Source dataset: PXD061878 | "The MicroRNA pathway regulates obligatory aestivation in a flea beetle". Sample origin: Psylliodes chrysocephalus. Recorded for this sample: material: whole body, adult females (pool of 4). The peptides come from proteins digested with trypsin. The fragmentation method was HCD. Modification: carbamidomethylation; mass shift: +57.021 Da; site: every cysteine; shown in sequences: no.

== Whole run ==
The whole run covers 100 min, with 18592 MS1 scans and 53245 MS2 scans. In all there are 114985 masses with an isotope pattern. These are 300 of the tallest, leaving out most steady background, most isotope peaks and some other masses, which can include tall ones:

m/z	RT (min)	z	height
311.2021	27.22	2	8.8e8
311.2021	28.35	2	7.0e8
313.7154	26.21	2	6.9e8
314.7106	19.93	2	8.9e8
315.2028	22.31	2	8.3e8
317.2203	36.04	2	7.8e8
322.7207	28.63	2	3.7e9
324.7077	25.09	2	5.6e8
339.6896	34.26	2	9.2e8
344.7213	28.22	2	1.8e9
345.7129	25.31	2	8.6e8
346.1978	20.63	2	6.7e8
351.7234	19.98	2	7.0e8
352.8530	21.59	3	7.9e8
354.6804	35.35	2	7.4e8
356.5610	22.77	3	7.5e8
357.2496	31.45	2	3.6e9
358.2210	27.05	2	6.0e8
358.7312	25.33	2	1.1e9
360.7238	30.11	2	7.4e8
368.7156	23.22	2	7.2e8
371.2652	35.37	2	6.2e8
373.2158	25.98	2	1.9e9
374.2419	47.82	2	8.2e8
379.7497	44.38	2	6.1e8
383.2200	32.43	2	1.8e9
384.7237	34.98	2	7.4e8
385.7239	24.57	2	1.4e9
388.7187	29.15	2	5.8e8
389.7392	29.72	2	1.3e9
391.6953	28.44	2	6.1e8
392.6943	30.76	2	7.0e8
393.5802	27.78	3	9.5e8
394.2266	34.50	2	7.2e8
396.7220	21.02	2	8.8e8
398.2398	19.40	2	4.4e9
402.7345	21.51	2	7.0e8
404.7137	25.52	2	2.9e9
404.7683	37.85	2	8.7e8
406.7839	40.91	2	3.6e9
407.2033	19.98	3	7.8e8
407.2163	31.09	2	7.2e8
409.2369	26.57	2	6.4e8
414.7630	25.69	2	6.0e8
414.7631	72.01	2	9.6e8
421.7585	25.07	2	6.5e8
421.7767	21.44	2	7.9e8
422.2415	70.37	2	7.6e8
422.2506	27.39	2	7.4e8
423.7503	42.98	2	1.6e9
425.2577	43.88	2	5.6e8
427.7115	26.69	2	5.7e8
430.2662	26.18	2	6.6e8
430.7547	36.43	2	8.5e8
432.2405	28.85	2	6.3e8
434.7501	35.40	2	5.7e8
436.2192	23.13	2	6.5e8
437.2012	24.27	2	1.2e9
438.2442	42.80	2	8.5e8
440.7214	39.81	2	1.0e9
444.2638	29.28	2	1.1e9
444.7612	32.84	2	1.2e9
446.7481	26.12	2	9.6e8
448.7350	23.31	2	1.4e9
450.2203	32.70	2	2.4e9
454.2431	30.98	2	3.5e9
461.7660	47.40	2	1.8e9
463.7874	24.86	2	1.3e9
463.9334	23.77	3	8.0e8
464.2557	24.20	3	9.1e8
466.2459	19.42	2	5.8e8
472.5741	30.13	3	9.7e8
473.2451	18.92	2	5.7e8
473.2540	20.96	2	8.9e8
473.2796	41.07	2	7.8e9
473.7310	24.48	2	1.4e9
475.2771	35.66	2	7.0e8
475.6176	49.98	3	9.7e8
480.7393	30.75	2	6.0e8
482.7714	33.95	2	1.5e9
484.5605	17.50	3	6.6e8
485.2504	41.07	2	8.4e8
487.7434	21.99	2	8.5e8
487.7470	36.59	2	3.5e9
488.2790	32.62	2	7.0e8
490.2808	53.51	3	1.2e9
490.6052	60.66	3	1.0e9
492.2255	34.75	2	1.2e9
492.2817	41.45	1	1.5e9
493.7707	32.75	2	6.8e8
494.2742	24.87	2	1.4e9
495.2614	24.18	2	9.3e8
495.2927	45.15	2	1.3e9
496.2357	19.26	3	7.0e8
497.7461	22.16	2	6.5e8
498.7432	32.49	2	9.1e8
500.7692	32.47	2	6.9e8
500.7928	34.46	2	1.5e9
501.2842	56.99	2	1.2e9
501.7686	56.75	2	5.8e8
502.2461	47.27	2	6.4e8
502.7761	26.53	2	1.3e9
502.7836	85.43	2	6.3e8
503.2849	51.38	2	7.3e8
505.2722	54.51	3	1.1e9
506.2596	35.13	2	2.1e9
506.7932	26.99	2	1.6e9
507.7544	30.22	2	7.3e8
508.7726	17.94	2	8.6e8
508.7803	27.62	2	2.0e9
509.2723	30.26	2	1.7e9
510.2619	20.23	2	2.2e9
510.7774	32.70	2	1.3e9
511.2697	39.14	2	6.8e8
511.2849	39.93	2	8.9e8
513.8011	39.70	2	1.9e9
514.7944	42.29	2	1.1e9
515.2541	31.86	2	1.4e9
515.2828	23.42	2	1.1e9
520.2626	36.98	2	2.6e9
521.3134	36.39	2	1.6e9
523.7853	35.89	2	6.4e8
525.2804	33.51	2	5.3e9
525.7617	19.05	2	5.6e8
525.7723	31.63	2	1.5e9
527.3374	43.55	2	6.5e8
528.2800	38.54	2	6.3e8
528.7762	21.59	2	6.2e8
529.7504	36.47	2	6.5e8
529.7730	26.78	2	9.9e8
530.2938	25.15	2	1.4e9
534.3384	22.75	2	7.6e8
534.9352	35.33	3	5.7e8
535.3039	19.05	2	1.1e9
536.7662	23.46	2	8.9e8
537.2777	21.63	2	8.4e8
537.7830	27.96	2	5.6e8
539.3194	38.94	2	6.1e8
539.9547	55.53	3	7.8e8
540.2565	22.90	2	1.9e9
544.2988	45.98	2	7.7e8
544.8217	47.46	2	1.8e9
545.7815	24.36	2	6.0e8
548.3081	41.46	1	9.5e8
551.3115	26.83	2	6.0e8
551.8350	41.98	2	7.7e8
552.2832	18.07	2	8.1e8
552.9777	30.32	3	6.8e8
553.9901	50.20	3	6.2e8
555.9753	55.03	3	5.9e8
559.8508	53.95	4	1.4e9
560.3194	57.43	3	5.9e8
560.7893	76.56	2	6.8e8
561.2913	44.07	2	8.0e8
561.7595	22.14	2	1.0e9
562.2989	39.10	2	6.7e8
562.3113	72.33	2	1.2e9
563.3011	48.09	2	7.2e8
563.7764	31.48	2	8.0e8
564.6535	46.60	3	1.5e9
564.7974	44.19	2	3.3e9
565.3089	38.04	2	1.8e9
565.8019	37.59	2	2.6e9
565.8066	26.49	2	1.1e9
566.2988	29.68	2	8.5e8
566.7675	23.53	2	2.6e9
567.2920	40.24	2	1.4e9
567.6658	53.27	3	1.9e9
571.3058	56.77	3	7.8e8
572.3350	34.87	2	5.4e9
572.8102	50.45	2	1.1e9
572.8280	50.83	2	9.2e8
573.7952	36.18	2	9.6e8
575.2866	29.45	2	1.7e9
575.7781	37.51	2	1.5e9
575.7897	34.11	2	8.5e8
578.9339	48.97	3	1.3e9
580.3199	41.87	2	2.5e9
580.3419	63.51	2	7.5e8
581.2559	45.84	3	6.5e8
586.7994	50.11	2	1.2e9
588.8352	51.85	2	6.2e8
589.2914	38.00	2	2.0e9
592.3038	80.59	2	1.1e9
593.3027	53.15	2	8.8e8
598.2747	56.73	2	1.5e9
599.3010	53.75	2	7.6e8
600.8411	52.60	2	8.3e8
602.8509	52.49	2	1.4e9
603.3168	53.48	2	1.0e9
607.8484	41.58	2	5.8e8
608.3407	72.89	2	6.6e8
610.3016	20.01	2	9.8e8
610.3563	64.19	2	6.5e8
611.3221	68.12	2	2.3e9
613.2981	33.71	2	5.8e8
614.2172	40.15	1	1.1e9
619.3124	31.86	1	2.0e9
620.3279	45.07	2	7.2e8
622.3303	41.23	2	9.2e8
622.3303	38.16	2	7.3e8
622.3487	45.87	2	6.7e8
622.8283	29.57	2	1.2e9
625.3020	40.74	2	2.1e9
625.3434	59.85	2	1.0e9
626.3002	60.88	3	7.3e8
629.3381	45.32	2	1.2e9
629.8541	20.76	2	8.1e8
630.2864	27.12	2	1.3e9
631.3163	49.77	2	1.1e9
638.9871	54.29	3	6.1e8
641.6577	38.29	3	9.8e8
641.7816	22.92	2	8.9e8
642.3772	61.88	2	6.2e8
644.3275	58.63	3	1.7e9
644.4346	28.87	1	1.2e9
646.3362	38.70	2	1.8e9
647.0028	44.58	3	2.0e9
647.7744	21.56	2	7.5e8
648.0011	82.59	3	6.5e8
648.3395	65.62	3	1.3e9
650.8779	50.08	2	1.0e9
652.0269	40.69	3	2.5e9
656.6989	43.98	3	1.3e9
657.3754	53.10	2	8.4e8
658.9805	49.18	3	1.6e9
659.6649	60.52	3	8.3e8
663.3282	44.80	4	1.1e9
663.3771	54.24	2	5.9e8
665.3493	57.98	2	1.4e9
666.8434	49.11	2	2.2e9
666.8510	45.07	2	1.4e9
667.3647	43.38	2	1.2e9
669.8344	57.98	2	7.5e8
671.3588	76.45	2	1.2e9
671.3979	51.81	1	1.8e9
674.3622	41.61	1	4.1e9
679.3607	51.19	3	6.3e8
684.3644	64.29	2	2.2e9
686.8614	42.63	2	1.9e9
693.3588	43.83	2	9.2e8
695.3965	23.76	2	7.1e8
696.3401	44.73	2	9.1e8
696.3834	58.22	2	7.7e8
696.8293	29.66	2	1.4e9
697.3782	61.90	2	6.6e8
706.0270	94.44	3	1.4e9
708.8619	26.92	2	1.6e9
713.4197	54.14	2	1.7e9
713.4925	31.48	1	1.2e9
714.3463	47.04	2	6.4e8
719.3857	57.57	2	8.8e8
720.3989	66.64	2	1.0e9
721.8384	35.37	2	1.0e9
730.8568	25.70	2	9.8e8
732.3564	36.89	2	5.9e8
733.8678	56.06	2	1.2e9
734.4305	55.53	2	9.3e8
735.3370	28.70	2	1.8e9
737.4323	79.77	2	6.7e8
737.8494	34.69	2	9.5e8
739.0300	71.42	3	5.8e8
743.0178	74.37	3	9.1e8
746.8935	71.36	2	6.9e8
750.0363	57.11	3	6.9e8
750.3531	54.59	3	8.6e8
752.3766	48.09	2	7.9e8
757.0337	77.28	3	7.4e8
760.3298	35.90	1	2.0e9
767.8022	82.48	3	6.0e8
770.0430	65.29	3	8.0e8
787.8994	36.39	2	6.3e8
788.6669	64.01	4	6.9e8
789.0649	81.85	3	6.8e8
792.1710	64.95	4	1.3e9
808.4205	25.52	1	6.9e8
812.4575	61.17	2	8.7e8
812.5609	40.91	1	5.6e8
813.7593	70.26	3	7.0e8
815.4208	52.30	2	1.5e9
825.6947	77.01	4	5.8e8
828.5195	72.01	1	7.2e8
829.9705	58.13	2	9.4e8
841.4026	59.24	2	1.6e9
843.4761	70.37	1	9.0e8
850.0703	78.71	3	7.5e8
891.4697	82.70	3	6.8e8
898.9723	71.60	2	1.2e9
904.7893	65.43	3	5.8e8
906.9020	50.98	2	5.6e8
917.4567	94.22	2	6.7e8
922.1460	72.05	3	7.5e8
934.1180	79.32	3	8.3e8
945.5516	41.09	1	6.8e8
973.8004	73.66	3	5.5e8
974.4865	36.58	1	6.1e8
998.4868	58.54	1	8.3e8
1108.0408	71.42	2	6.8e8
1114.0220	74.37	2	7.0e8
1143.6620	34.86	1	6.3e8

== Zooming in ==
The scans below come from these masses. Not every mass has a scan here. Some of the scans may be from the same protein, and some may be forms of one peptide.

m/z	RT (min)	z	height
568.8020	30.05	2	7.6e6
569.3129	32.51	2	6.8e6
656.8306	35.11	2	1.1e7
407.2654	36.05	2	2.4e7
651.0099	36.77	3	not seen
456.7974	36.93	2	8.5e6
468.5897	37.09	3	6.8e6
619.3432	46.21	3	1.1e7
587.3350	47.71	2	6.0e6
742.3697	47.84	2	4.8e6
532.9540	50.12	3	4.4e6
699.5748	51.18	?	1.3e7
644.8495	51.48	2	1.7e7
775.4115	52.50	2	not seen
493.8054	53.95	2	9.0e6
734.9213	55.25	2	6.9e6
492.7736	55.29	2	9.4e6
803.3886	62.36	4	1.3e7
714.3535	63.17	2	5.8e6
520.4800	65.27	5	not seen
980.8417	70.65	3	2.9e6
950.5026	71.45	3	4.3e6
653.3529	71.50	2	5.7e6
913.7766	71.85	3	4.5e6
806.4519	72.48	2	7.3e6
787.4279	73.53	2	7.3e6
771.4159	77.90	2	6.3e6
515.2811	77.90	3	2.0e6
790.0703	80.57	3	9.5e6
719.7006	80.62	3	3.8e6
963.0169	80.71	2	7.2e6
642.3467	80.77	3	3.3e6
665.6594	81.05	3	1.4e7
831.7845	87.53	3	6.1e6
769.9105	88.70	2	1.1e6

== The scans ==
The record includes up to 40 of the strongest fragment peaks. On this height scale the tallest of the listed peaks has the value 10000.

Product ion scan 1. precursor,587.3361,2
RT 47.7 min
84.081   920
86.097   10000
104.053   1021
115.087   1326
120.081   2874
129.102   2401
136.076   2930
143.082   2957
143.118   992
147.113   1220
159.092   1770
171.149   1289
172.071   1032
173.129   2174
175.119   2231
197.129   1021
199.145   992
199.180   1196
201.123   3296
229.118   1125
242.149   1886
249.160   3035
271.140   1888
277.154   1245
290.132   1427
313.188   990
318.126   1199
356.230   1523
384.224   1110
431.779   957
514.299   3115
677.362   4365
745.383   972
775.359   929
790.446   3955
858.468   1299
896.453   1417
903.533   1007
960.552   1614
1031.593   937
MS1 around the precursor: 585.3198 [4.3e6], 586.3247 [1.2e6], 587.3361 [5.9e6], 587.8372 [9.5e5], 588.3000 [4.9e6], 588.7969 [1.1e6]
Rank 1: AAAGLLYPLER, 0.99
Source protein: FACT complex subunit SSRP1 (PSYICH_LOCUS5104, A0A9P0CPI6)
Peak identities: imm L/I at 86.10 | a2 at 115.09 | imm Y at 136.08 | b2 at 143.08 | y1 at 175.12 | int. AGL at 242.15 | int. LY-CO at 249.16 | b4 at 271.14 | int. LY at 277.15 | int. AAGL at 313.19 | a5 at 356.23 | b5 at 384.22 | y4 at 514.30 | y5 at 677.36 | y6 at 790.45 | y7 at 903.53 | y8 at 960.55 | y9 at 1031.59

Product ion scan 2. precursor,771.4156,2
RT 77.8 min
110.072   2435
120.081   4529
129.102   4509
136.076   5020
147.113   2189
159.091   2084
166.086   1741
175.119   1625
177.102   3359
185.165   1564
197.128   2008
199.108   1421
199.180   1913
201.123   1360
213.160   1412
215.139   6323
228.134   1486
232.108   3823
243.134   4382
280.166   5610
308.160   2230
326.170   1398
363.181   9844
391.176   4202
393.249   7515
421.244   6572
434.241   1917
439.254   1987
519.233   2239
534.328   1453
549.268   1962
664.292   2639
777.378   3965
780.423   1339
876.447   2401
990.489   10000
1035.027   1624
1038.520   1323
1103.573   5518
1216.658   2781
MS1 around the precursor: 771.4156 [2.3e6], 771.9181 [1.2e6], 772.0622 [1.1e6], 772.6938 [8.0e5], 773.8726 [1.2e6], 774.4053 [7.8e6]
Rank 1: EPVLINVIDDWTK, 0.99
Source protein: Methyltransferase-like 26 (PSYICH_LOCUS11138, A0A9P0D209)
Peak identities: y1-H2O at 129.10 | y1 at 147.11 | imm W at 159.09 | a2 at 199.11 | b3-H2O at 308.16 | b3 at 326.17 | b4-H2O at 421.24 | y3 at 434.24 | b4 at 439.25 | b5-H2O at 534.33 | y4 at 549.27 | y5 at 664.29 | y6 at 777.38 | y7 at 876.45 | y8 at 990.49 | y9 at 1103.57 | y10 at 1216.66

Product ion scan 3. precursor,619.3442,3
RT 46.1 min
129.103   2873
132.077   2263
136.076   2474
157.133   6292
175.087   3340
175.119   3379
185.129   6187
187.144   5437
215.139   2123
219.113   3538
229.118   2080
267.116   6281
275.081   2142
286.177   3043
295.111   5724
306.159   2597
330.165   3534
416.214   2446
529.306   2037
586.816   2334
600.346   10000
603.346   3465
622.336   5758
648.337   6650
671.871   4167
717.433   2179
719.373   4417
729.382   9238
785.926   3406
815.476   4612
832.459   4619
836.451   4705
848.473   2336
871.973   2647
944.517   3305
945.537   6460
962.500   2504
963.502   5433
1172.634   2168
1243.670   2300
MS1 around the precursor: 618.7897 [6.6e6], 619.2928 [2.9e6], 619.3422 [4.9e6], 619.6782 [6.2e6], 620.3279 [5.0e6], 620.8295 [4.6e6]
Rank 1: LATLDVADLESKPQLSR, 0.99
Source protein: Casein kinase substrate phosphoprotein PP28 domain-containing protein (PSYICH_LOCUS4102, A0A9P0GAP0)
Peak identities: a2 at 157.13 | y1 at 175.12 | b2 at 185.13 | int. TL-CO at 187.14 | int. TL at 215.14 | int. LD at 229.12 | b3 at 286.18 | int. TLD at 330.17 | y9^2+ at 529.31 | y10^2+ at 586.82 | y5 at 600.35 | y11^2+ at 622.34 | y12^2+ at 671.87 | y13^2+ at 729.38 | y14^2+ at 785.93 | y7 at 815.48 | b16-H2O^2+ at 832.46 | y15^2+ at 836.45 | y16^2+ at 871.97 | y8 at 944.52 | y10 at 1172.63 | y11 at 1243.67

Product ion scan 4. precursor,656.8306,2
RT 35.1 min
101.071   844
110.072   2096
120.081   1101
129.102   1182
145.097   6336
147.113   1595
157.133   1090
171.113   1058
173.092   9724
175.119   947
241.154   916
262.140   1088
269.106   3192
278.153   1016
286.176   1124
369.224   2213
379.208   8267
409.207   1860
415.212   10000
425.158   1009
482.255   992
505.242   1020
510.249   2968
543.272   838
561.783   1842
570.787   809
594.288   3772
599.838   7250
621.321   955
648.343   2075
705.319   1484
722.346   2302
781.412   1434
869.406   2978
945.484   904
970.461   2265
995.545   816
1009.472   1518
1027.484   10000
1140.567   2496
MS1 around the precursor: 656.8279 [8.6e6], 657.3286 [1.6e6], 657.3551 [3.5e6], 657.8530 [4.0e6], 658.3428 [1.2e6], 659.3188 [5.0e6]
Rank 1: TAIGTFQGQFDK, 0.99
Source protein: Acetyl-CoA acetyltransferase (PSYICH_LOCUS11984, A0A9P0D4J6)
Peak identities: imm Q at 101.07 | imm F at 120.08 | y1-H2O at 129.10 | a2 at 145.10 | y1 at 147.11 | int. IG at 171.11 | b2 at 173.09 | y2 at 262.14 | b3 at 286.18 | y3 at 409.21 | y9-H2O^2+ at 505.24 | y10-H2O^2+ at 561.78 | y10^2+ at 570.79 | y5 at 594.29 | y6-NH3 at 705.32 | y6 at 722.35 | y7 at 869.41 | y8 at 970.46 | y9-H2O at 1009.47 | y9 at 1027.48 | y10 at 1140.57

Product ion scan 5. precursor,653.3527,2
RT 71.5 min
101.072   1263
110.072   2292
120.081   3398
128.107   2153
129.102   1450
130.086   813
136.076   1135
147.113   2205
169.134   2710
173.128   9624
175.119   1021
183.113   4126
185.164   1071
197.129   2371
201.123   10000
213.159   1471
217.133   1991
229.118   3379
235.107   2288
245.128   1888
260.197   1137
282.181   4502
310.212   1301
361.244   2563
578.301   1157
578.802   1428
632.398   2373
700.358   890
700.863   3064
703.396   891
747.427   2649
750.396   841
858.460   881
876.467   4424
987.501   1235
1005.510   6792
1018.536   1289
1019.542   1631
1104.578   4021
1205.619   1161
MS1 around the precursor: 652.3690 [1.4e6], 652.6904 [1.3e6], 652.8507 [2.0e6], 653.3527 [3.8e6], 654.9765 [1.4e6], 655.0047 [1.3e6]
Rank 1: unidentified

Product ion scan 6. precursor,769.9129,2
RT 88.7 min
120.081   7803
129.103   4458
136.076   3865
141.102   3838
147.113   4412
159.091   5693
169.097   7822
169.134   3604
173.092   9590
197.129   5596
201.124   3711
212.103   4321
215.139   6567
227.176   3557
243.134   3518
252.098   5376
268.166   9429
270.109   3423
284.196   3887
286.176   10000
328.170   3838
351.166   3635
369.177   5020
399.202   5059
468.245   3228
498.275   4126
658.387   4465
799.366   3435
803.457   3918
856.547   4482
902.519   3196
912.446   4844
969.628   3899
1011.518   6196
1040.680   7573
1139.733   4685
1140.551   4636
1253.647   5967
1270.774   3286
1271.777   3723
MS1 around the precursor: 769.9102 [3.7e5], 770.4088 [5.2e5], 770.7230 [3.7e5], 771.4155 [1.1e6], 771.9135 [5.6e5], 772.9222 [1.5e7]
Rank 1: TAILEVLENFFDK, 0.99
Source protein: Methyltransferase-like 26 (PSYICH_LOCUS11138, A0A9P0D209)
Peak identities: imm F at 120.08 | y1-H2O at 129.10 | y1 at 147.11 | b2 at 173.09 | b3-H2O at 268.17 | b3 at 286.18 | y6 at 799.37 | y7 at 912.45 | y8 at 1011.52 | y9 at 1140.55 | y10 at 1253.65

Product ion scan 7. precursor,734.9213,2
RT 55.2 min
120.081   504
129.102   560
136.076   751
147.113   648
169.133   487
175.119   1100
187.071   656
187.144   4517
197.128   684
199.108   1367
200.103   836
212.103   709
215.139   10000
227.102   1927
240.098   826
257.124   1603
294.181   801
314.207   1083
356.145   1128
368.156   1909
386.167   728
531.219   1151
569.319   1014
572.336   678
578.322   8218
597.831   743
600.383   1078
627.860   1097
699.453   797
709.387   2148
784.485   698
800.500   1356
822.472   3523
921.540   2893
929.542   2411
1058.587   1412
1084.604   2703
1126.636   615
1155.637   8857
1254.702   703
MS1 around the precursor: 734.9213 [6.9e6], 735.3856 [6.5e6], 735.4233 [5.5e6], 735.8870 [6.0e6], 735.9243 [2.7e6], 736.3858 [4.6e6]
Rank 1: TLVPEETVNVLVR, 0.99
Source protein: Arrestin C-terminal-like domain-containing protein (PSYICH_LOCUS11073, A0A9P0CZ55)
Peak identities: y1 at 175.12 | a2 at 187.14 | b2-H2O at 197.13 | int. PE-CO at 199.11 | b2 at 215.14 | int. PE at 227.10 | b3 at 314.21 | int. PEE at 356.15 | y10-H2O^2+ at 569.32 | y10^2+ at 578.32 | y5 at 600.38 | y11^2+ at 627.86 | y6 at 699.45 | y7 at 800.50 | y8 at 929.54 | y9 at 1058.59 | y10 at 1155.64 | y11 at 1254.70
Probable co-eluting peptide: EGAQYVLSNTLFK [z=2] - y1 at 147.11 | b2 at 187.07 | y2 at 294.18 | b4 at 386.17 | y6 at 709.39 | y7 at 822.47 | y8 at 921.54 | y9 at 1084.60

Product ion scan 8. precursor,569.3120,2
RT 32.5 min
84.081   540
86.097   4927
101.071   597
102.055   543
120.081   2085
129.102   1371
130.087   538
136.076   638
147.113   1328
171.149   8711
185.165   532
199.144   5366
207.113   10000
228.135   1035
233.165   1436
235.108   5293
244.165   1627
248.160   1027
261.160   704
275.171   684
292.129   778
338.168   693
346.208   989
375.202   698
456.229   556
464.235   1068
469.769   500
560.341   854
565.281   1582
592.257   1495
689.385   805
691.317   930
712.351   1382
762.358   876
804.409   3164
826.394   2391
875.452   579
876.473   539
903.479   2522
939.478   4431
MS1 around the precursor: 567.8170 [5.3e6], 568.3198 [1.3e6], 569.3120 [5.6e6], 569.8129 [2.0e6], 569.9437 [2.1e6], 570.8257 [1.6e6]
Rank 1: VVLNFTSETK, 0.99
Source protein: Arrestin C-terminal-like domain-containing protein (PSYICH_LOCUS11073, A0A9P0CZ55)
Peak identities: imm K-NH3 at 84.08 | imm L/I at 86.10 | imm E at 102.06 | imm F at 120.08 | y1-H2O at 129.10 | y1-NH3 at 130.09 | y1 at 147.11 | a2 at 171.15 | b2 at 199.14 | int. LN at 228.14 | y2 at 248.16 | int. LNF at 375.20 | y4 at 464.24 | y5 at 565.28 | y6 at 712.35 | y7 at 826.39 | y8 at 939.48

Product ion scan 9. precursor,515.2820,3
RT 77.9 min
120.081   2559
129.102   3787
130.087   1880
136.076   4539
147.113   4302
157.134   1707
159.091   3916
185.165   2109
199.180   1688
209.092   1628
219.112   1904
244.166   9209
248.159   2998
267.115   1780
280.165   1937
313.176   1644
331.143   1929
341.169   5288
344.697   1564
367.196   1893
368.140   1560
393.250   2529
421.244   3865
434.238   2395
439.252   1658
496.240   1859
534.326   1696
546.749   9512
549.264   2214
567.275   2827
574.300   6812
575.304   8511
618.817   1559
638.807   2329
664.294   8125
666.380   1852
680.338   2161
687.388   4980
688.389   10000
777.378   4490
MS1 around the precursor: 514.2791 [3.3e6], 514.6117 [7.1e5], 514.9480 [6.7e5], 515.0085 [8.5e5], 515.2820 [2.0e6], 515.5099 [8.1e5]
Rank 1: EPVLINVIDDWTK selected as M+2, 0.99
Source protein: Methyltransferase-like 26 (PSYICH_LOCUS11138, A0A9P0D209)
Peak identities: y1-H2O at 129.10 | y1-NH3 at 130.09 | y1 at 147.11 | imm W at 159.09 | b2-H2O at 209.09 | y2 at 248.16 | b4-H2O at 421.24 | y3 at 434.24 | b4 at 439.25 | b5-H2O at 534.33 | y4 at 549.26 | y5 at 664.29 | b6 at 666.38 | y6 at 777.38

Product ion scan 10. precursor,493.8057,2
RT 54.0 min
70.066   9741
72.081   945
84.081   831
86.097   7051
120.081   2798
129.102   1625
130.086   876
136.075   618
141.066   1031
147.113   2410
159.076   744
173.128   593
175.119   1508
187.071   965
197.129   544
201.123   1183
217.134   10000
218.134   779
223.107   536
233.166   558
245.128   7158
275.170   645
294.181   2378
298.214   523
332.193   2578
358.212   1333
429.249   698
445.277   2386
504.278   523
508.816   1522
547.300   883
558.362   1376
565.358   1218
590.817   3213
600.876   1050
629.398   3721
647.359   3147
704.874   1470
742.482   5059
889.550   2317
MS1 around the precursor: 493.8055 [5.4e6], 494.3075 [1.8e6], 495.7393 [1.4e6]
Rank 1: MLIVLLER, 0.25
Source protein: CCAAT-binding factor domain-containing protein (PSYICH_LOCUS5225, A0A9P0G6X8), if the peptide is right
Peak identities: imm V at 72.08 | imm L/I at 86.10 | y1 at 175.12 | a2 at 217.13 | a2 isotope at 218.13 | b2 at 245.13 | b3 at 358.21 | y5 at 629.40 | y6 at 742.48

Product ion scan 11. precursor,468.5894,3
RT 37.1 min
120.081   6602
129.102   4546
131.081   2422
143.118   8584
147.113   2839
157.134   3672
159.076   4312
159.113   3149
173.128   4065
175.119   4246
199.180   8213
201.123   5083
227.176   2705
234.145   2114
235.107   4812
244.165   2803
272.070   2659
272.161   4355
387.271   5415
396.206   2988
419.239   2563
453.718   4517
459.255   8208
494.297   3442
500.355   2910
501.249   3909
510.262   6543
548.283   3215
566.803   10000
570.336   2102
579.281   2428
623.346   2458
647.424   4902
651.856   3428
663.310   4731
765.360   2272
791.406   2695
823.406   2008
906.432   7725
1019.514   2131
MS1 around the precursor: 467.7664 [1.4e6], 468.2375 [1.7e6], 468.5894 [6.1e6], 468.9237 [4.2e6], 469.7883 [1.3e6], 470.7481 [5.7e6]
Rank 1: TGILIDKDEFPR, 0.99
Source protein: Acetyl-CoA acetyltransferase (PSYICH_LOCUS11984, A0A9P0D4J6)
Peak identities: imm F at 120.08 | a2 at 131.08 | b2 at 159.08 | y1 at 175.12 | int. IL-CO at 199.18 | int. IL at 227.18 | a3 at 244.17 | b3 at 272.16 | y6^2+ at 396.21 | y3 at 419.24 | y7^2+ at 453.72 | y8^2+ at 510.26 | y4 at 548.28 | b10^2+ at 566.80 | y10^2+ at 623.35 | y11^2+ at 651.86 | y5 at 663.31 | y6 at 791.41 | y7 at 906.43 | y8 at 1019.51

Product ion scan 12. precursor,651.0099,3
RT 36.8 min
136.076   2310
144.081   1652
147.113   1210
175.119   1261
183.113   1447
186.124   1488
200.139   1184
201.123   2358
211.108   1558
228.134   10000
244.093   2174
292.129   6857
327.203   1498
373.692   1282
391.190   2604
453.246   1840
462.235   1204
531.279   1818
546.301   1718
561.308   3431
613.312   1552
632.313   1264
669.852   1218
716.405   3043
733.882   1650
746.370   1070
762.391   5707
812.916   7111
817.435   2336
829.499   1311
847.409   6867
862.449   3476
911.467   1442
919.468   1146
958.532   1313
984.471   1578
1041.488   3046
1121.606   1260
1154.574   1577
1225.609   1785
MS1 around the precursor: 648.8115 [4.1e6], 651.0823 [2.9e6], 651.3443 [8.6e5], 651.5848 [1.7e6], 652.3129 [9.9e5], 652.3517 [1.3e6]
Rank 1: INVTGGAIALGHPIGCSGTR, 0.99
Source protein: Acetyl-CoA acetyltransferase (PSYICH_LOCUS11984, A0A9P0D4J6)
Peak identities: y1 at 175.12 | int. VT-H2O at 183.11 | a2 at 200.14 | int. VT at 201.12 | b2-NH3 at 211.11 | b2 at 228.13 | b3 at 327.20 | y12^2+ at 613.31 | y13^2+ at 669.85 | y15^2+ at 733.88 | y16^2+ at 762.39 | y17^2+ at 812.92 | y8 at 847.41 | y18^2+ at 862.45 | y19^2+ at 919.47 | y9 at 984.47 | y10 at 1041.49 | y11 at 1154.57 | y12 at 1225.61

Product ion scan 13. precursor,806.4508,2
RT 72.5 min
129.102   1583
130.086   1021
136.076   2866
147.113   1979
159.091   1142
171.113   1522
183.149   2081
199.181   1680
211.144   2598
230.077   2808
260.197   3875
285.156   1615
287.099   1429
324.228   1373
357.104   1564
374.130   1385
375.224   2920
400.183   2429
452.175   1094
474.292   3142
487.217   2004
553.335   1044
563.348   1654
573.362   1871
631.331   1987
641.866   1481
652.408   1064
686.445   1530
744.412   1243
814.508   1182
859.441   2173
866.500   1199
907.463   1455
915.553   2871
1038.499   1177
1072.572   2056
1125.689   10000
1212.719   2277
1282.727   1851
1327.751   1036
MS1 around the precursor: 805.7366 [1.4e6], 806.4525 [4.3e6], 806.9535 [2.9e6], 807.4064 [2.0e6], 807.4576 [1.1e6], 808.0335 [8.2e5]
Rank 1: IGNDSPLTQLVVDLK, 0.99
Source protein: Peptidase M1 leukotriene A4 hydrolase/aminopeptidase C-terminal domain-containing protein (PSYICH_LOCUS8474, A0A9P0GG77)
Peak identities: y1-H2O at 129.10 | y1-NH3 at 130.09 | y1 at 147.11 | b2 at 171.11 | int. PL-CO at 183.15 | int. PL at 211.14 | int. ND at 230.08 | y2 at 260.20 | b3 at 285.16 | int. GND at 287.10 | int. GNDS at 374.13 | y3 at 375.22 | b4 at 400.18 | y4 at 474.29 | b5 at 487.22 | int. PLTQL at 553.34 | y10^2+ at 563.35 | y5 at 573.36 | y6 at 686.45 | y7 at 814.51 | y8 at 915.55 | y10 at 1125.69 | y11 at 1212.72 | y12 at 1327.75

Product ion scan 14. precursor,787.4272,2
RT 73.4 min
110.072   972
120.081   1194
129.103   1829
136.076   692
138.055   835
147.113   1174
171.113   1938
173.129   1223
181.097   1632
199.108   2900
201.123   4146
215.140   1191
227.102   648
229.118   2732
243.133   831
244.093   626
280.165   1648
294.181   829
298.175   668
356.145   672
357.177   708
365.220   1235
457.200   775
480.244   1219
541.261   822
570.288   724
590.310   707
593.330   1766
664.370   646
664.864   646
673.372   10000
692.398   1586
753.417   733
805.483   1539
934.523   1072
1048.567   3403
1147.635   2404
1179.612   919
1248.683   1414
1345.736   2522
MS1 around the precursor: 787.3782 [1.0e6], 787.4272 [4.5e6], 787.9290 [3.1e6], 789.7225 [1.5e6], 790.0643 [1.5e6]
Rank 1: VEPTVNELVLDAFK, 0.99
Source protein: Peptidase M1 leukotriene A4 hydrolase/aminopeptidase C-terminal domain-containing protein (PSYICH_LOCUS8474, A0A9P0GG77)
Peak identities: imm F at 120.08 | y1-H2O at 129.10 | y1 at 147.11 | int. PT-CO at 171.11 | int. PT-H2O at 181.10 | int. PT at 199.11 | a2 at 201.12 | int. EL-CO at 215.14 | int. EP at 227.10 | b2 at 229.12 | int. EL at 243.13 | int. NE at 244.09 | y2 at 294.18 | a3 at 298.18 | int. NEL at 357.18 | y3 at 365.22 | y4 at 480.24 | int. PTVNE at 541.26 | y5 at 593.33 | y12-H2O^2+ at 664.37 | y12-NH3^2+ at 664.86 | y12^2+ at 673.37 | y6 at 692.40 | y7 at 805.48 | y8 at 934.52 | y9 at 1048.57 | y10 at 1147.64 | y11 at 1248.68 | y12 at 1345.74

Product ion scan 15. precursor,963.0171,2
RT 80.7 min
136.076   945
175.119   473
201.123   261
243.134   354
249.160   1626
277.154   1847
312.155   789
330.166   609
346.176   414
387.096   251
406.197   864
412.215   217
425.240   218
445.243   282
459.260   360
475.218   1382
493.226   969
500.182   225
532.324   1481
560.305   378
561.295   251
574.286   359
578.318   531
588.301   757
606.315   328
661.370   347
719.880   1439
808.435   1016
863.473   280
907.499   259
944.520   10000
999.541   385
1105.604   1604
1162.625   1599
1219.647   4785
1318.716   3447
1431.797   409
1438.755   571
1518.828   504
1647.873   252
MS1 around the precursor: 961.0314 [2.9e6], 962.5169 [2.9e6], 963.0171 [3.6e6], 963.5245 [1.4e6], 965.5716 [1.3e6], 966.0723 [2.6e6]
Rank 1: YLESIVGGPTVFEPFLR selected as M+1, 0.99
Source protein: Peptidase M1 leukotriene A4 hydrolase/aminopeptidase C-terminal domain-containing protein (PSYICH_LOCUS8474, A0A9P0GG77)
Peak identities: imm Y at 136.08 | y1 at 175.12 | int. SI at 201.12 | int. LE at 243.13 | a2 at 249.16 | b2 at 277.15 | int. LES-H2O at 312.16 | int. LES at 330.17 | b3 at 406.20 | int. PTVF at 445.24 | b4-H2O at 475.22 | b4 at 493.23 | y4 at 532.32 | int. PTVFE at 574.29 | a5 at 578.32 | b5-H2O at 588.30 | b5 at 606.32 | y5 at 661.37 | y6 at 808.44 | y7 at 907.50 | y9 at 1105.60 | y10 at 1162.63 | y11 at 1219.65 | y12 at 1318.72 | y13 at 1431.80 | y14 at 1518.83 | y15 at 1647.87

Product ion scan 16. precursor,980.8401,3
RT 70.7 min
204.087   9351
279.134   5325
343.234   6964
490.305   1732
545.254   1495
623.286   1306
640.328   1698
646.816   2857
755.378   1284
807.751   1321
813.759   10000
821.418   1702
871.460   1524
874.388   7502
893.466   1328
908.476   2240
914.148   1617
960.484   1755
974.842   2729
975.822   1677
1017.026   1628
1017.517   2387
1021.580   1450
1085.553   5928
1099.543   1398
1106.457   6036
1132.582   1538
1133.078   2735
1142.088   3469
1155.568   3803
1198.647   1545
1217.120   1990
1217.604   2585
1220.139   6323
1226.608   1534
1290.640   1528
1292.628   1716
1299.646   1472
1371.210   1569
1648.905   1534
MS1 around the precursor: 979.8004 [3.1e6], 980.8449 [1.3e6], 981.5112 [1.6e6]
Rank 1: SIENTLLHLTEVGLGAHGENTYTFPVK, 0.90
Source protein: Arrestin C-terminal-like domain-containing protein (PSYICH_LOCUS11073, A0A9P0CZ55)
Peak identities: y3 at 343.23 | y4 at 490.31 | b5 at 545.25 | b6-H2O at 640.33 | y11^2+ at 646.82 | b17^2+ at 893.47 | b8 at 908.48 | y18^2+ at 960.48 | p-H2O^3+ at 974.84 | y19^2+ at 1017.03 | b9 at 1021.58 | y20^2+ at 1085.55 | y21-H2O^2+ at 1133.08 | y21^2+ at 1142.09 | y10 at 1155.57 | y22^2+ at 1198.65 | b23-H2O^2+ at 1217.12 | b23-NH3^2+ at 1217.60 | b24-H2O^2+ at 1290.64 | y11 at 1292.63 | b24^2+ at 1299.65 | b16 at 1648.91

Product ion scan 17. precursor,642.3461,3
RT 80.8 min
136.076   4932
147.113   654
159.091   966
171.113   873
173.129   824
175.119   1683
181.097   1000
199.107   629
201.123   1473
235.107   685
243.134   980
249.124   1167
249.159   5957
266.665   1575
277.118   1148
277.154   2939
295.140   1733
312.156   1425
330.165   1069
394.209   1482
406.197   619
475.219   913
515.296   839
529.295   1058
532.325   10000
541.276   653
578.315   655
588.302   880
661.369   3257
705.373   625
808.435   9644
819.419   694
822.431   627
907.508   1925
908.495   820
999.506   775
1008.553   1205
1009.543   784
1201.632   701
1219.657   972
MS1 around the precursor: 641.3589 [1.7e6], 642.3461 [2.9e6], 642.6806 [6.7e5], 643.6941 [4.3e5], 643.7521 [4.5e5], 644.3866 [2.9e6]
Rank 1: YLESIVGGPTVFEPFLR selected as M+1, 0.99
Source protein: Peptidase M1 leukotriene A4 hydrolase/aminopeptidase C-terminal domain-containing protein (PSYICH_LOCUS8474, A0A9P0GG77)
Peak identities: imm Y at 136.08 | int. PT-CO at 171.11 | int. SI-CO at 173.13 | y1 at 175.12 | int. PT-H2O at 181.10 | int. PT at 199.11 | int. SI at 201.12 | int. LE at 243.13 | int. FE-CO at 249.12 | a2 at 249.16 | y4^2+ at 266.67 | int. FE at 277.12 | b2 at 277.15 | int. LES-H2O at 312.16 | int. LES at 330.17 | b3 at 406.20 | b4-H2O at 475.22 | y4-NH3 at 515.30 | y4 at 532.33 | b5-H2O at 588.30 | y5 at 661.37 | b6 at 705.37 | y6 at 808.44 | b8 at 819.42 | y7 at 907.51 | b10-H2O at 999.51 | y8 at 1008.55 | y11-H2O at 1201.63 | y11 at 1219.66

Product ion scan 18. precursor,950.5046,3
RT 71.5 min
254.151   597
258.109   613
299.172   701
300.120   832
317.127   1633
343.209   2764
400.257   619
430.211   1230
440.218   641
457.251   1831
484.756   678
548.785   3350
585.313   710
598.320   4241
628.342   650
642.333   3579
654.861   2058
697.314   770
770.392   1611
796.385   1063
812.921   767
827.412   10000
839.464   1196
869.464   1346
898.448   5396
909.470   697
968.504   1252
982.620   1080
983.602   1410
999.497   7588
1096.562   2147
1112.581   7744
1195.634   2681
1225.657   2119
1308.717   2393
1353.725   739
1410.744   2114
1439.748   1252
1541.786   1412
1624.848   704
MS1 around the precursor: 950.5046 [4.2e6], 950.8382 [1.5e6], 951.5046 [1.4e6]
Rank 1: ASLKPENVEQVIMGQILTAGQGQNPAR, 0.99
Source protein: Acetyl-CoA acetyltransferase (PSYICH_LOCUS11984, A0A9P0D4J6)
Peak identities: b3-H2O at 254.15 | int. EQ at 258.11 | int. GQI at 299.17 | int. MGQ at 317.13 | y3 at 343.21 | b4 at 400.26 | int. IMGQ at 430.21 | y4 at 457.25 | b9^2+ at 484.76 | b10^2+ at 548.79 | y5 at 585.31 | b11^2+ at 598.32 | y6 at 642.33 | b12^2+ at 654.86 | int. PENVEQ at 697.31 | y7 at 770.39 | b15^2+ at 812.92 | y8 at 827.41 | b8 at 839.46 | b16^2+ at 869.46 | y9 at 898.45 | b9 at 968.50 | y10 at 999.50 | b10 at 1096.56 | y11 at 1112.58 | b11 at 1195.63 | y12 at 1225.66 | b12 at 1308.72 | y13 at 1353.73 | y14 at 1410.74 | b13 at 1439.75 | y15 at 1541.79 | b15 at 1624.85

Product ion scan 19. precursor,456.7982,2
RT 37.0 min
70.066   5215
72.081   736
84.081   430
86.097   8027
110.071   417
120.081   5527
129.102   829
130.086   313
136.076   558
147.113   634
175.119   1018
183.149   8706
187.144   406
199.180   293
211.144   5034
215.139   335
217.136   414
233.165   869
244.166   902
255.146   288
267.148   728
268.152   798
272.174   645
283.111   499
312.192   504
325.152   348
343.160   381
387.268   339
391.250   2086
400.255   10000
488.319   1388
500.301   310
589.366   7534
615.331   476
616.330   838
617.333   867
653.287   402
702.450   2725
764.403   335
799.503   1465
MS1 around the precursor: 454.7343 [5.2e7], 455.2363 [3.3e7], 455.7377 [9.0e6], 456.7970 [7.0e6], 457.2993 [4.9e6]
Rank 1: IPITTVLR, 0.99
Source protein: FACT complex subunit SSRP1 (PSYICH_LOCUS5104, A0A9P0CPI6)
Peak identities: imm P at 70.07 | imm V at 72.08 | imm L/I at 86.10 | y1 at 175.12 | a2 at 183.15 | int. IT-CO at 187.14 | b2 at 211.14 | int. IT at 215.14 | int. PIT at 312.19 | y3 at 387.27 | y7-H2O^2+ at 391.25 | y7^2+ at 400.26 | y4 at 488.32 | y5 at 589.37 | y6 at 702.45 | y7 at 799.50

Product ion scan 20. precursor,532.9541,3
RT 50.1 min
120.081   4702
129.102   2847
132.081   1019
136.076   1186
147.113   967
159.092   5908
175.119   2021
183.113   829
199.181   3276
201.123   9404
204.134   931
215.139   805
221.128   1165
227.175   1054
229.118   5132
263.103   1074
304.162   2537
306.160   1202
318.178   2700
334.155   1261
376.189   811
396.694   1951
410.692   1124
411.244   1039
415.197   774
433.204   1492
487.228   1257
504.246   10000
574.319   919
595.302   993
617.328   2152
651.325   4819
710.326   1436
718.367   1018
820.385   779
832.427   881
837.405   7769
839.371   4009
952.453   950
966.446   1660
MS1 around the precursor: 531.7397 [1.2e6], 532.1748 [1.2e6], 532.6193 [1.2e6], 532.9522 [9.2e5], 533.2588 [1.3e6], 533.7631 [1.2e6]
Rank 1: IKDFLFNTLAEER selected as M+1, 0.99
Source protein: UBX domain-containing protein (PSYICH_LOCUS8379, A0A9P0CUS4)
Peak identities: imm F at 120.08 | y1 at 175.12 | y2 at 304.16 | int. DFL at 376.19 | y3-H2O at 415.20 | y3 at 433.20 | y4 at 504.25 | y5 at 617.33 | y6 at 718.37 | y7 at 832.43

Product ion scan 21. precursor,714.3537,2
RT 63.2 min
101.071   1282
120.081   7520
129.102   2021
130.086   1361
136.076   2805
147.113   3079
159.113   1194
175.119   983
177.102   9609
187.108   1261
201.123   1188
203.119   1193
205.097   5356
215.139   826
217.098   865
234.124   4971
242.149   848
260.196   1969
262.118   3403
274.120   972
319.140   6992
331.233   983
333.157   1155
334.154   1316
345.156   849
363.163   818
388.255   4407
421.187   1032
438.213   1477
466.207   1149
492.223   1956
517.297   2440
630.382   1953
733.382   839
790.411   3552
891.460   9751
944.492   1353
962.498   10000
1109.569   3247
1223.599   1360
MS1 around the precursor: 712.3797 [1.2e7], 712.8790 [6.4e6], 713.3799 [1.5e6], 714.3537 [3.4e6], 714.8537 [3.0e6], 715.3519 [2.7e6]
Rank 1: GFNFATCLEGALK, 0.99
Source protein: glutamine--fructose-6-phosphate transaminase (isomerizing) (PSYICH_LOCUS6960, A0A9P0CR96)
Peak identities: imm F at 120.08 | y1-H2O at 129.10 | y1-NH3 at 130.09 | y1 at 147.11 | a2 at 177.10 | b2 at 205.10 | int. FN-CO at 234.12 | int. GAL at 242.15 | y2 at 260.20 | int. FN at 262.12 | int. CL at 274.12 | b3 at 319.14 | y3 at 331.23 | int. NFA at 333.16 | y4 at 388.26 | a4 at 438.21 | b4 at 466.21 | y5 at 517.30 | y6 at 630.38 | y7 at 790.41 | y8 at 891.46 | y9-H2O at 944.49 | y9 at 962.50 | y10 at 1109.57 | y11 at 1223.60

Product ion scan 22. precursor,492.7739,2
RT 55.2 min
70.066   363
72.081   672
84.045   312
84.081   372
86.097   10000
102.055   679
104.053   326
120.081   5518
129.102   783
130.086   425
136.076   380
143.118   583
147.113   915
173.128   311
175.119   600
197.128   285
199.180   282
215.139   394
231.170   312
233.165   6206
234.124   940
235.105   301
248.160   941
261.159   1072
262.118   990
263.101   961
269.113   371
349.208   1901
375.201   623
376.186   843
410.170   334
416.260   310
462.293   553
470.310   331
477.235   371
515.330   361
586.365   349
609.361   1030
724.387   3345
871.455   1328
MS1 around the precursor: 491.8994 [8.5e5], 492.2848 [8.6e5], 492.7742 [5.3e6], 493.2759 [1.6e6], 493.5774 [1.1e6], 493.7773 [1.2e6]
Rank 1: LFDFITTK, 0.99
Source protein: FACT complex subunit SSRP1 (PSYICH_LOCUS5104, A0A9P0CPI6)
Peak identities: imm K-NH3 at 84.08 | imm L/I at 86.10 | imm F at 120.08 | y1-H2O at 129.10 | y1-NH3 at 130.09 | y1 at 147.11 | int. IT-H2O at 197.13 | int. IT at 215.14 | a2 at 233.17 | y2 at 248.16 | b2 at 261.16 | int. FD at 263.10 | y3 at 349.21 | b3 at 376.19 | int. FDF at 410.17 | y4 at 462.29 | int. DFIT at 477.24 | y5 at 609.36 | y6 at 724.39 | y7 at 871.46

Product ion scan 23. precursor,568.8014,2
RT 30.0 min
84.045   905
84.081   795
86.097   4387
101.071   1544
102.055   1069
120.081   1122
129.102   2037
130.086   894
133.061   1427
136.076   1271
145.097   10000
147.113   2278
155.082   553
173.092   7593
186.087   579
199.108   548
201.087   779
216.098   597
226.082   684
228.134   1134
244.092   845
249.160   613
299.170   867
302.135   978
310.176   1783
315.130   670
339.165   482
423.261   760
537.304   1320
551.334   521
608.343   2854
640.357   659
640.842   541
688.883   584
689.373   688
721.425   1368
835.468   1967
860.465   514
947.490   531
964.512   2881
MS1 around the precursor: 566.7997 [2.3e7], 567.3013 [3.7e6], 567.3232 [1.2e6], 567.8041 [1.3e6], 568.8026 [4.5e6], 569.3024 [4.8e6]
Rank 1: TAENLANLYK, 0.99
Source protein: Acetyl-CoA acetyltransferase (PSYICH_LOCUS11984, A0A9P0D4J6)
Peak identities: imm E-H2O at 84.05 | imm K-NH3 at 84.08 | imm L/I at 86.10 | imm E at 102.06 | y1-H2O at 129.10 | y1-NH3 at 130.09 | imm Y at 136.08 | a2 at 145.10 | y1 at 147.11 | b2-H2O at 155.08 | b2 at 173.09 | int. AN at 186.09 | int. AE at 201.09 | int. EN-CO at 216.10 | int. EN-H2O at 226.08 | int. NL at 228.13 | int. EN at 244.09 | int. NLA at 299.17 | b3 at 302.14 | y2 at 310.18 | int. AEN at 315.13 | y3 at 423.26 | y4 at 537.30 | y5 at 608.34 | y6 at 721.43 | y7 at 835.47 | y8-NH3 at 947.49 | y8 at 964.51

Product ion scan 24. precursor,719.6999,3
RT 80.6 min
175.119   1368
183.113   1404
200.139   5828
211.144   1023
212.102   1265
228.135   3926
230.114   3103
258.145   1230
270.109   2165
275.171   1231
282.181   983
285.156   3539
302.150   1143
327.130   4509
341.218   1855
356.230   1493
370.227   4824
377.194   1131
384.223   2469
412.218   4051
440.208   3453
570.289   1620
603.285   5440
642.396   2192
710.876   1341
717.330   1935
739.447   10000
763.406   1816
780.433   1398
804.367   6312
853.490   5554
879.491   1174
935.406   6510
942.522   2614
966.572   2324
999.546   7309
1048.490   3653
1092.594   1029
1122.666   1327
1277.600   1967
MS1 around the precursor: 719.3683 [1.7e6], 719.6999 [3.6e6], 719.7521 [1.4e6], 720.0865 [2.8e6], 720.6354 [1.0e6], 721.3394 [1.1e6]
Rank 1: NLLDNPLVTQLMSNPEAMR selected as M+1, 0.99
Source protein: Ubiquilin-like protein (PSYICH_LOCUS10759, A0A9P0GEU7)
Peak identities: y1 at 175.12 | a2 at 200.14 | int. PL at 211.14 | int. NP at 212.10 | b2 at 228.14 | int. TQ at 230.11 | y5^2+ at 302.15 | int. DNP at 327.13 | b3 at 341.22 | y3 at 377.19 | b5 at 570.29 | y5 at 603.29 | y6 at 717.33 | b7-NH3 at 763.41 | b7 at 780.43 | y7 at 804.37 | b8 at 879.49 | y8 at 935.41 | y9 at 1048.49 | y11 at 1277.60

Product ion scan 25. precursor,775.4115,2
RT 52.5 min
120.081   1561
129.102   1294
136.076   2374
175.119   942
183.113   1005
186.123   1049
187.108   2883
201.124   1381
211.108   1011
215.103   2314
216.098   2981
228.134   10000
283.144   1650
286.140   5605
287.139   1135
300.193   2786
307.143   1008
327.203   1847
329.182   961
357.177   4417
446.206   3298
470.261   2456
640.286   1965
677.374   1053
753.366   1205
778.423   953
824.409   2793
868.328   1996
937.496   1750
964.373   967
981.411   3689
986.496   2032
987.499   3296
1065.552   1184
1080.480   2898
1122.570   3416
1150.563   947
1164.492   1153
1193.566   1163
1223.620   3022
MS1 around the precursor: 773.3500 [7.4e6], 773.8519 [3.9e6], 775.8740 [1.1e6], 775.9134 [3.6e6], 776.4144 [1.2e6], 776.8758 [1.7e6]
Against scan 12, the neutral mass is about 401.20 Da lighter. Recurring here: that scan's b2 and b3. Moved by the same mass: scan 12's y8 to 446.21 (y4 here), y10 to 640.29 (y6 here), y11 to 753.37 (y7 here), y12 to 824.41 (y8 here).
Rank 1: INVTGGAIALGHPIGC, 0.99
Source protein: Acetyl-CoA acetyltransferase (PSYICH_LOCUS11984, A0A9P0D4J6)
Peak identities: b2-NH3 at 211.11 | int. TGG at 216.10 | b2 at 228.13 | b3 at 327.20 | y4 at 446.21 | y6 at 640.29 | y7 at 753.37 | y8 at 824.41 | y9 at 937.50 | y11 at 1065.55 | y12 at 1122.57 | y13 at 1223.62

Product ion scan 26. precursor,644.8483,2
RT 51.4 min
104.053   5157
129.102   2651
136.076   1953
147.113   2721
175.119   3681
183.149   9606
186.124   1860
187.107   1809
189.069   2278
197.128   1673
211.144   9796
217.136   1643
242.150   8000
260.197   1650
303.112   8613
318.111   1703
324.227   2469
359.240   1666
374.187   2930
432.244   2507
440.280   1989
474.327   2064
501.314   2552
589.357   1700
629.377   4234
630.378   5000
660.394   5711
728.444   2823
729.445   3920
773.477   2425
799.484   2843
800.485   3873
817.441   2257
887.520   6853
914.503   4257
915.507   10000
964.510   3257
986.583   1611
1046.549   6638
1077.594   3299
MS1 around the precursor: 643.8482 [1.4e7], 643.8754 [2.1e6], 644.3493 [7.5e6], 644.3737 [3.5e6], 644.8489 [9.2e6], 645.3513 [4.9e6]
Rank 1: MGNVNLADTLLK, 0.99
Source protein: Acetyl-CoA acetyltransferase (PSYICH_LOCUS11984, A0A9P0D4J6)
Peak identities: imm M at 104.05 | y1-H2O at 129.10 | y1 at 147.11 | b2 at 189.07 | y2 at 260.20 | b3 at 303.11 | y4 at 474.33 | y5 at 589.36 | y6 at 660.39 | y7 at 773.48 | y8 at 887.52 | y9 at 986.58

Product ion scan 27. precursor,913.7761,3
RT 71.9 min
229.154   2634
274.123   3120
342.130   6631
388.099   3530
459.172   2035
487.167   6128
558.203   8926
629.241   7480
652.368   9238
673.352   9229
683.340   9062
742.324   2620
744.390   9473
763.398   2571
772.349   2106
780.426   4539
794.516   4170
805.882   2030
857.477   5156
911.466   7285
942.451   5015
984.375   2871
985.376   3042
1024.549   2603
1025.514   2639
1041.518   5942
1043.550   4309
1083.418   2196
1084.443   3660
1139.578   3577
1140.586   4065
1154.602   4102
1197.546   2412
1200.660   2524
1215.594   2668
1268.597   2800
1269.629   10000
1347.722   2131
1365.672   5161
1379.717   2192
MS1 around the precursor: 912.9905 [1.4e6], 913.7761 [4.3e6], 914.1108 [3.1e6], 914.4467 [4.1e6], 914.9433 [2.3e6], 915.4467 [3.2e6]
Rank 1: ICIEYETSPDASSLQWIAPEATAGK selected as M+2, 0.60
Source protein: Peptidase M1 leukotriene A4 hydrolase/aminopeptidase C-terminal domain-containing protein (PSYICH_LOCUS8474, A0A9P0GG77), if the peptide is right
Peak identities: b2 at 274.12 | y7 at 673.35 | y8 at 744.39 | y9 at 857.48 | y10 at 1043.55

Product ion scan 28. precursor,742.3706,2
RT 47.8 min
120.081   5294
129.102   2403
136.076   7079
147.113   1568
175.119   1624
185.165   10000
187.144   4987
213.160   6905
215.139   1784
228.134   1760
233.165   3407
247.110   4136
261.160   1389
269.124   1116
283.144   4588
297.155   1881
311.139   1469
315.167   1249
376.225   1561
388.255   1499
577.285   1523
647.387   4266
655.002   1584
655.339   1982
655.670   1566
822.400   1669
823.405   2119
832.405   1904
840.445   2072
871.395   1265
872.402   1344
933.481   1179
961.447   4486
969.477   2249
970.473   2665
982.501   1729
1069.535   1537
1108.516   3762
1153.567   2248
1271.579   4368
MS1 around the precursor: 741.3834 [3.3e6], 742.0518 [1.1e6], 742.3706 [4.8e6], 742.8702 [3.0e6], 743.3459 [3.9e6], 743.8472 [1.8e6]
Rank 1: VIYFEDDDVAAVK, 0.99
Source protein: glutamine--fructose-6-phosphate transaminase (isomerizing) (PSYICH_LOCUS6960, A0A9P0CR96)
Peak identities: imm F at 120.08 | y1-H2O at 129.10 | imm Y at 136.08 | y1 at 147.11 | a2 at 185.17 | b2 at 213.16 | int. YF-CO at 283.14 | int. YF at 311.14 | b3 at 376.23 | y4 at 388.26 | y8 at 832.41 | y9 at 961.45 | y10 at 1108.52 | y11 at 1271.58

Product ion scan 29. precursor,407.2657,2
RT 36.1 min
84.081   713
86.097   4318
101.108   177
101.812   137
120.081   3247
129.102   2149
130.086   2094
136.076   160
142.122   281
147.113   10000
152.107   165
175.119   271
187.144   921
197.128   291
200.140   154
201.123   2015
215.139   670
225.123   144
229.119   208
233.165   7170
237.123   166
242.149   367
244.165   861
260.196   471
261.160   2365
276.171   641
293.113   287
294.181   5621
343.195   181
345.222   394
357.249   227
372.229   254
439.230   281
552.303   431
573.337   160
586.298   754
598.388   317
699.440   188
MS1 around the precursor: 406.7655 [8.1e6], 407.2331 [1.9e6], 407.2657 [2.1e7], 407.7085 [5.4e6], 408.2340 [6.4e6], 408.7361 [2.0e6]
Rank 1: LTIQLPK selected as M+1, 0.98
Source protein: Peptidase M1 leukotriene A4 hydrolase/aminopeptidase C-terminal domain-containing protein (PSYICH_LOCUS8474, A0A9P0GG77)
Peak identities: imm K-NH3 at 84.08 | imm L/I at 86.10 | imm K at 101.11 | y1-H2O at 129.10 | y1-NH3 at 130.09 | y1 at 147.11 | a2 at 187.14 | b2-H2O at 197.13 | b2 at 215.14 | int. IQ at 242.15 | y2 at 244.17 | int. TIQ at 343.20 | y3 at 357.25 | y5 at 598.39 | y6 at 699.44

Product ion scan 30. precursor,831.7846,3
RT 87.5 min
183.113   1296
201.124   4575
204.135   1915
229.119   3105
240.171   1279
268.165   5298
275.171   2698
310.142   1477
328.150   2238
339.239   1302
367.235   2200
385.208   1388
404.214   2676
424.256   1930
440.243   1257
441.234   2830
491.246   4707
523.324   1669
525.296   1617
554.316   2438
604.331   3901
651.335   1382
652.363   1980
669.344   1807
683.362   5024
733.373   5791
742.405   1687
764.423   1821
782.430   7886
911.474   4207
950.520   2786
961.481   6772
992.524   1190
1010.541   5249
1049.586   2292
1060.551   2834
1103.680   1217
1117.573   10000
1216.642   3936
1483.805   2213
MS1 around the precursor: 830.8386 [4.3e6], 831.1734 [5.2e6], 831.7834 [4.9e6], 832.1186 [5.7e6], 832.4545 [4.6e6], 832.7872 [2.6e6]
Rank 1: EVPTELLEVPAVVGVEVELSEAGK, 0.99
Source protein: Uncharacterized protein (PSYICH_LOCUS1491, A0A9P0G7Y1)
Peak identities: a2 at 201.12 | y2 at 204.14 | b2 at 229.12 | int. VPA at 268.17 | y3 at 275.17 | int. PTE-H2O at 310.14 | int. PTE at 328.15 | int. VPAV at 367.24 | int. VGVE at 385.21 | y4 at 404.21 | int. PAVVG at 424.26 | int. PTEL at 441.23 | y5 at 491.25 | int. PAVVGV at 523.32 | int. PTELL at 554.32 | y6 at 604.33 | b6-H2O at 651.34 | b6 at 669.34 | int. PTELLE at 683.36 | y7 at 733.37 | y15^2+ at 742.41 | b7-H2O at 764.42 | b7 at 782.43 | b8 at 911.47 | y9 at 961.48 | b9-H2O at 992.52 | b9 at 1010.54 | y10 at 1060.55 | y11 at 1117.57 | y12 at 1216.64 | y15 at 1483.81

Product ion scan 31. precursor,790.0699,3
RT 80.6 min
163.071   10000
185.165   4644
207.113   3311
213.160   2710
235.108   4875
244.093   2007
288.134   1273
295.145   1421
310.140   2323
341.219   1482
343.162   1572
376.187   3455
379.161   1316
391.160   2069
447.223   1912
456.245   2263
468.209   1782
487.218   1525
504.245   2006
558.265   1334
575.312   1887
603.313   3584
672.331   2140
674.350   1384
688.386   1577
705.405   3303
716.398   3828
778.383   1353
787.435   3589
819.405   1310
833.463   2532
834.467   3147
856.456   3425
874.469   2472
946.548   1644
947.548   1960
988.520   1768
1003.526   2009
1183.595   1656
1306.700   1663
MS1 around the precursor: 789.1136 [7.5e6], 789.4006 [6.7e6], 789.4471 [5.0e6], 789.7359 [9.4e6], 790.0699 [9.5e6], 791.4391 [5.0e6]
Rank 1: FFIPSSELAGDVDPIEAFQQR selected as M+2, 0.60
Source protein: FACT complex subunit SSRP1 (PSYICH_LOCUS5104, A0A9P0CPI6), if the peptide is right
Peak identities: b2 at 295.15 | y6 at 778.38 | y8 at 988.52

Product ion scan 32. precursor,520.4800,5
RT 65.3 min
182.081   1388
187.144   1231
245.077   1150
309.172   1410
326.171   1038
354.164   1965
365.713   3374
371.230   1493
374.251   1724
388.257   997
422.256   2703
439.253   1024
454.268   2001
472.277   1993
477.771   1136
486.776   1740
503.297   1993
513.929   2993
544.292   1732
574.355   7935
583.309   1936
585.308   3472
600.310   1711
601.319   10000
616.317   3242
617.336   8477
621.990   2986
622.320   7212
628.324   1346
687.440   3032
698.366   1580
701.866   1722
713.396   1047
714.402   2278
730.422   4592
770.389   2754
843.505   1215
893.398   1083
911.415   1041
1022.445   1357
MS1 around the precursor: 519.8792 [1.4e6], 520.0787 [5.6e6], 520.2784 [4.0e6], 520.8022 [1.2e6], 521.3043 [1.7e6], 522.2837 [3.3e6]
Rank 1: VTLFLEYRENMEDILKGGDVVR selected as M+2, 0.55
Source protein: Inositol 1,4,5-trisphosphate receptor (PSYICH_LOCUS4456, A0A9P0CRU2), if the peptide is right
Peak identities: y7^2+ at 365.71 | y8^2+ at 422.26 | b5 at 574.36 | y7-NH3 at 713.40 | y7-NH3 isotope at 714.40 | y7 at 730.42 | y8 at 843.51

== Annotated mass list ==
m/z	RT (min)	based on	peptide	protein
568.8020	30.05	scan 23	TAENLANLYK	Acetyl-CoA acetyltransferase (A0A9P0D4J6)
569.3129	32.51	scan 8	VVLNFTSETK	Arrestin C-terminal-like domain-containing protein (A0A9P0CZ55)
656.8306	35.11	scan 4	TAIGTFQGQFDK	Acetyl-CoA acetyltransferase (A0A9P0D4J6)
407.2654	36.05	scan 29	LTIQLPK selected as M+1	Peptidase M1 leukotriene A4 hydrolase/aminopeptidase C-terminal domain-containing protein (A0A9P0GG77)
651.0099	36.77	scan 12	INVTGGAIALGHPIGCSGTR	Acetyl-CoA acetyltransferase (A0A9P0D4J6)
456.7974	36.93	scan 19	IPITTVLR	FACT complex subunit SSRP1 (A0A9P0CPI6)
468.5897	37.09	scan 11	TGILIDKDEFPR	Acetyl-CoA acetyltransferase (A0A9P0D4J6)
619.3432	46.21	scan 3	LATLDVADLESKPQLSR	Casein kinase substrate phosphoprotein PP28 domain-containing protein (A0A9P0GAP0)
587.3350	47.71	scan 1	AAAGLLYPLER	FACT complex subunit SSRP1 (A0A9P0CPI6)
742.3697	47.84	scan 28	VIYFEDDDVAAVK	glutamine--fructose-6-phosphate transaminase (isomerizing) (A0A9P0CR96)
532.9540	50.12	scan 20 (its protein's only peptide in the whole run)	IKDFLFNTLAEER selected as M+1	UBX domain-containing protein (A0A9P0CUS4) (rests on one peptide)
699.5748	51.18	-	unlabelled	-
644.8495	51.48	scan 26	MGNVNLADTLLK	Acetyl-CoA acetyltransferase (A0A9P0D4J6)
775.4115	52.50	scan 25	INVTGGAIALGHPIGC	Acetyl-CoA acetyltransferase (A0A9P0D4J6)
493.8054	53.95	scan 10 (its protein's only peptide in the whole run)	MLIVLLER (only a guess)	CCAAT-binding factor domain-containing protein (A0A9P0G6X8), if the peptide is right (rests on one peptide)
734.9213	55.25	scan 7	TLVPEETVNVLVR	Arrestin C-terminal-like domain-containing protein (A0A9P0CZ55)
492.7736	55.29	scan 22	LFDFITTK	FACT complex subunit SSRP1 (A0A9P0CPI6)
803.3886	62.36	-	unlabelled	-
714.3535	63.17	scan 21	GFNFATCLEGALK	glutamine--fructose-6-phosphate transaminase (isomerizing) (A0A9P0CR96)
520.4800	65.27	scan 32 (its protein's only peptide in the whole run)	VTLFLEYRENMEDILKGGDVVR selected as M+2 (uncertain)	Inositol 1,4,5-trisphosphate receptor (A0A9P0CRU2), if the peptide is right (rests on one peptide)
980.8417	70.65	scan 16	SIENTLLHLTEVGLGAHGENTYTFPVK	Arrestin C-terminal-like domain-containing protein (A0A9P0CZ55)
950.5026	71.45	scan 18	ASLKPENVEQVIMGQILTAGQGQNPAR	Acetyl-CoA acetyltransferase (A0A9P0D4J6)
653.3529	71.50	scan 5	unlabelled	-
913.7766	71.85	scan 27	ICIEYETSPDASSLQWIAPEATAGK selected as M+2 (uncertain)	Peptidase M1 leukotriene A4 hydrolase/aminopeptidase C-terminal domain-containing protein (A0A9P0GG77), if the peptide is right
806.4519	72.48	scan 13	IGNDSPLTQLVVDLK	Peptidase M1 leukotriene A4 hydrolase/aminopeptidase C-terminal domain-containing protein (A0A9P0GG77)
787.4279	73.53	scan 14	VEPTVNELVLDAFK	Peptidase M1 leukotriene A4 hydrolase/aminopeptidase C-terminal domain-containing protein (A0A9P0GG77)
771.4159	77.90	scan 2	EPVLINVIDDWTK	Methyltransferase-like 26 (A0A9P0D209)
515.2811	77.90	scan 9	EPVLINVIDDWTK selected as M+2	Methyltransferase-like 26 (A0A9P0D209)
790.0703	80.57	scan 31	FFIPSSELAGDVDPIEAFQQR selected as M+2 (uncertain)	FACT complex subunit SSRP1 (A0A9P0CPI6), if the peptide is right
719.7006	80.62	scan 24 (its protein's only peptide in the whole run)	NLLDNPLVTQLMSNPEAMR selected as M+1	Ubiquilin-like protein (A0A9P0GEU7) (rests on one peptide)
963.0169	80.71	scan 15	YLESIVGGPTVFEPFLR selected as M+1	Peptidase M1 leukotriene A4 hydrolase/aminopeptidase C-terminal domain-containing protein (A0A9P0GG77)
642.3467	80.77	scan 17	YLESIVGGPTVFEPFLR selected as M+1	Peptidase M1 leukotriene A4 hydrolase/aminopeptidase C-terminal domain-containing protein (A0A9P0GG77)
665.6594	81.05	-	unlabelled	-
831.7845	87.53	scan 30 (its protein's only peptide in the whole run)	EVPTELLEVPAVVGVEVELSEAGK	Uncharacterized protein (A0A9P0G7Y1) (rests on one peptide)
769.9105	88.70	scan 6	TAILEVLENFFDK	Methyltransferase-like 26 (A0A9P0D209)

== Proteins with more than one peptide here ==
- Scans 1, 19 and 22: 3 peptides of FACT complex subunit SSRP1 (PSYICH_LOCUS5104, A0A9P0CPI6). These scans cover residues 234-241, 347-357 and 414-421 of its 871 residues. Scan 31 may belong here too.
- Scans 2, 6 and 9: 2 peptides of Methyltransferase-like 26 (PSYICH_LOCUS11138, A0A9P0D209). These scans cover residues 68-80 and 136-148 of its 261 residues.
- Scans 4, 11, 12, 18, 23, 25 and 26: 7 peptides of Acetyl-CoA acetyltransferase (PSYICH_LOCUS11984, A0A9P0D4J6). These scans cover residues 12-23, 41-67, 132-143, 159-168, 206-217 and 334-353 of its 388 residues.
- Scans 7, 8 and 16: 3 peptides of Arrestin C-terminal-like domain-containing protein (PSYICH_LOCUS11073, A0A9P0CZ55). These scans cover residues 26-35, 193-205 and 237-263 of its 433 residues.
- Scans 13, 14, 15, 17 and 29: 4 peptides of Peptidase M1 leukotriene A4 hydrolase/aminopeptidase C-terminal domain-containing protein (PSYICH_LOCUS8474, A0A9P0GG77). These scans cover residues 78-91, 121-127, 386-400 and 422-438 of its 640 residues. Scan 27 may belong here too.
- Scans 21 and 28: 2 peptides of glutamine--fructose-6-phosphate transaminase (isomerizing) (PSYICH_LOCUS6960, A0A9P0CR96). These scans cover residues 281-293 and 554-566 of its 689 residues.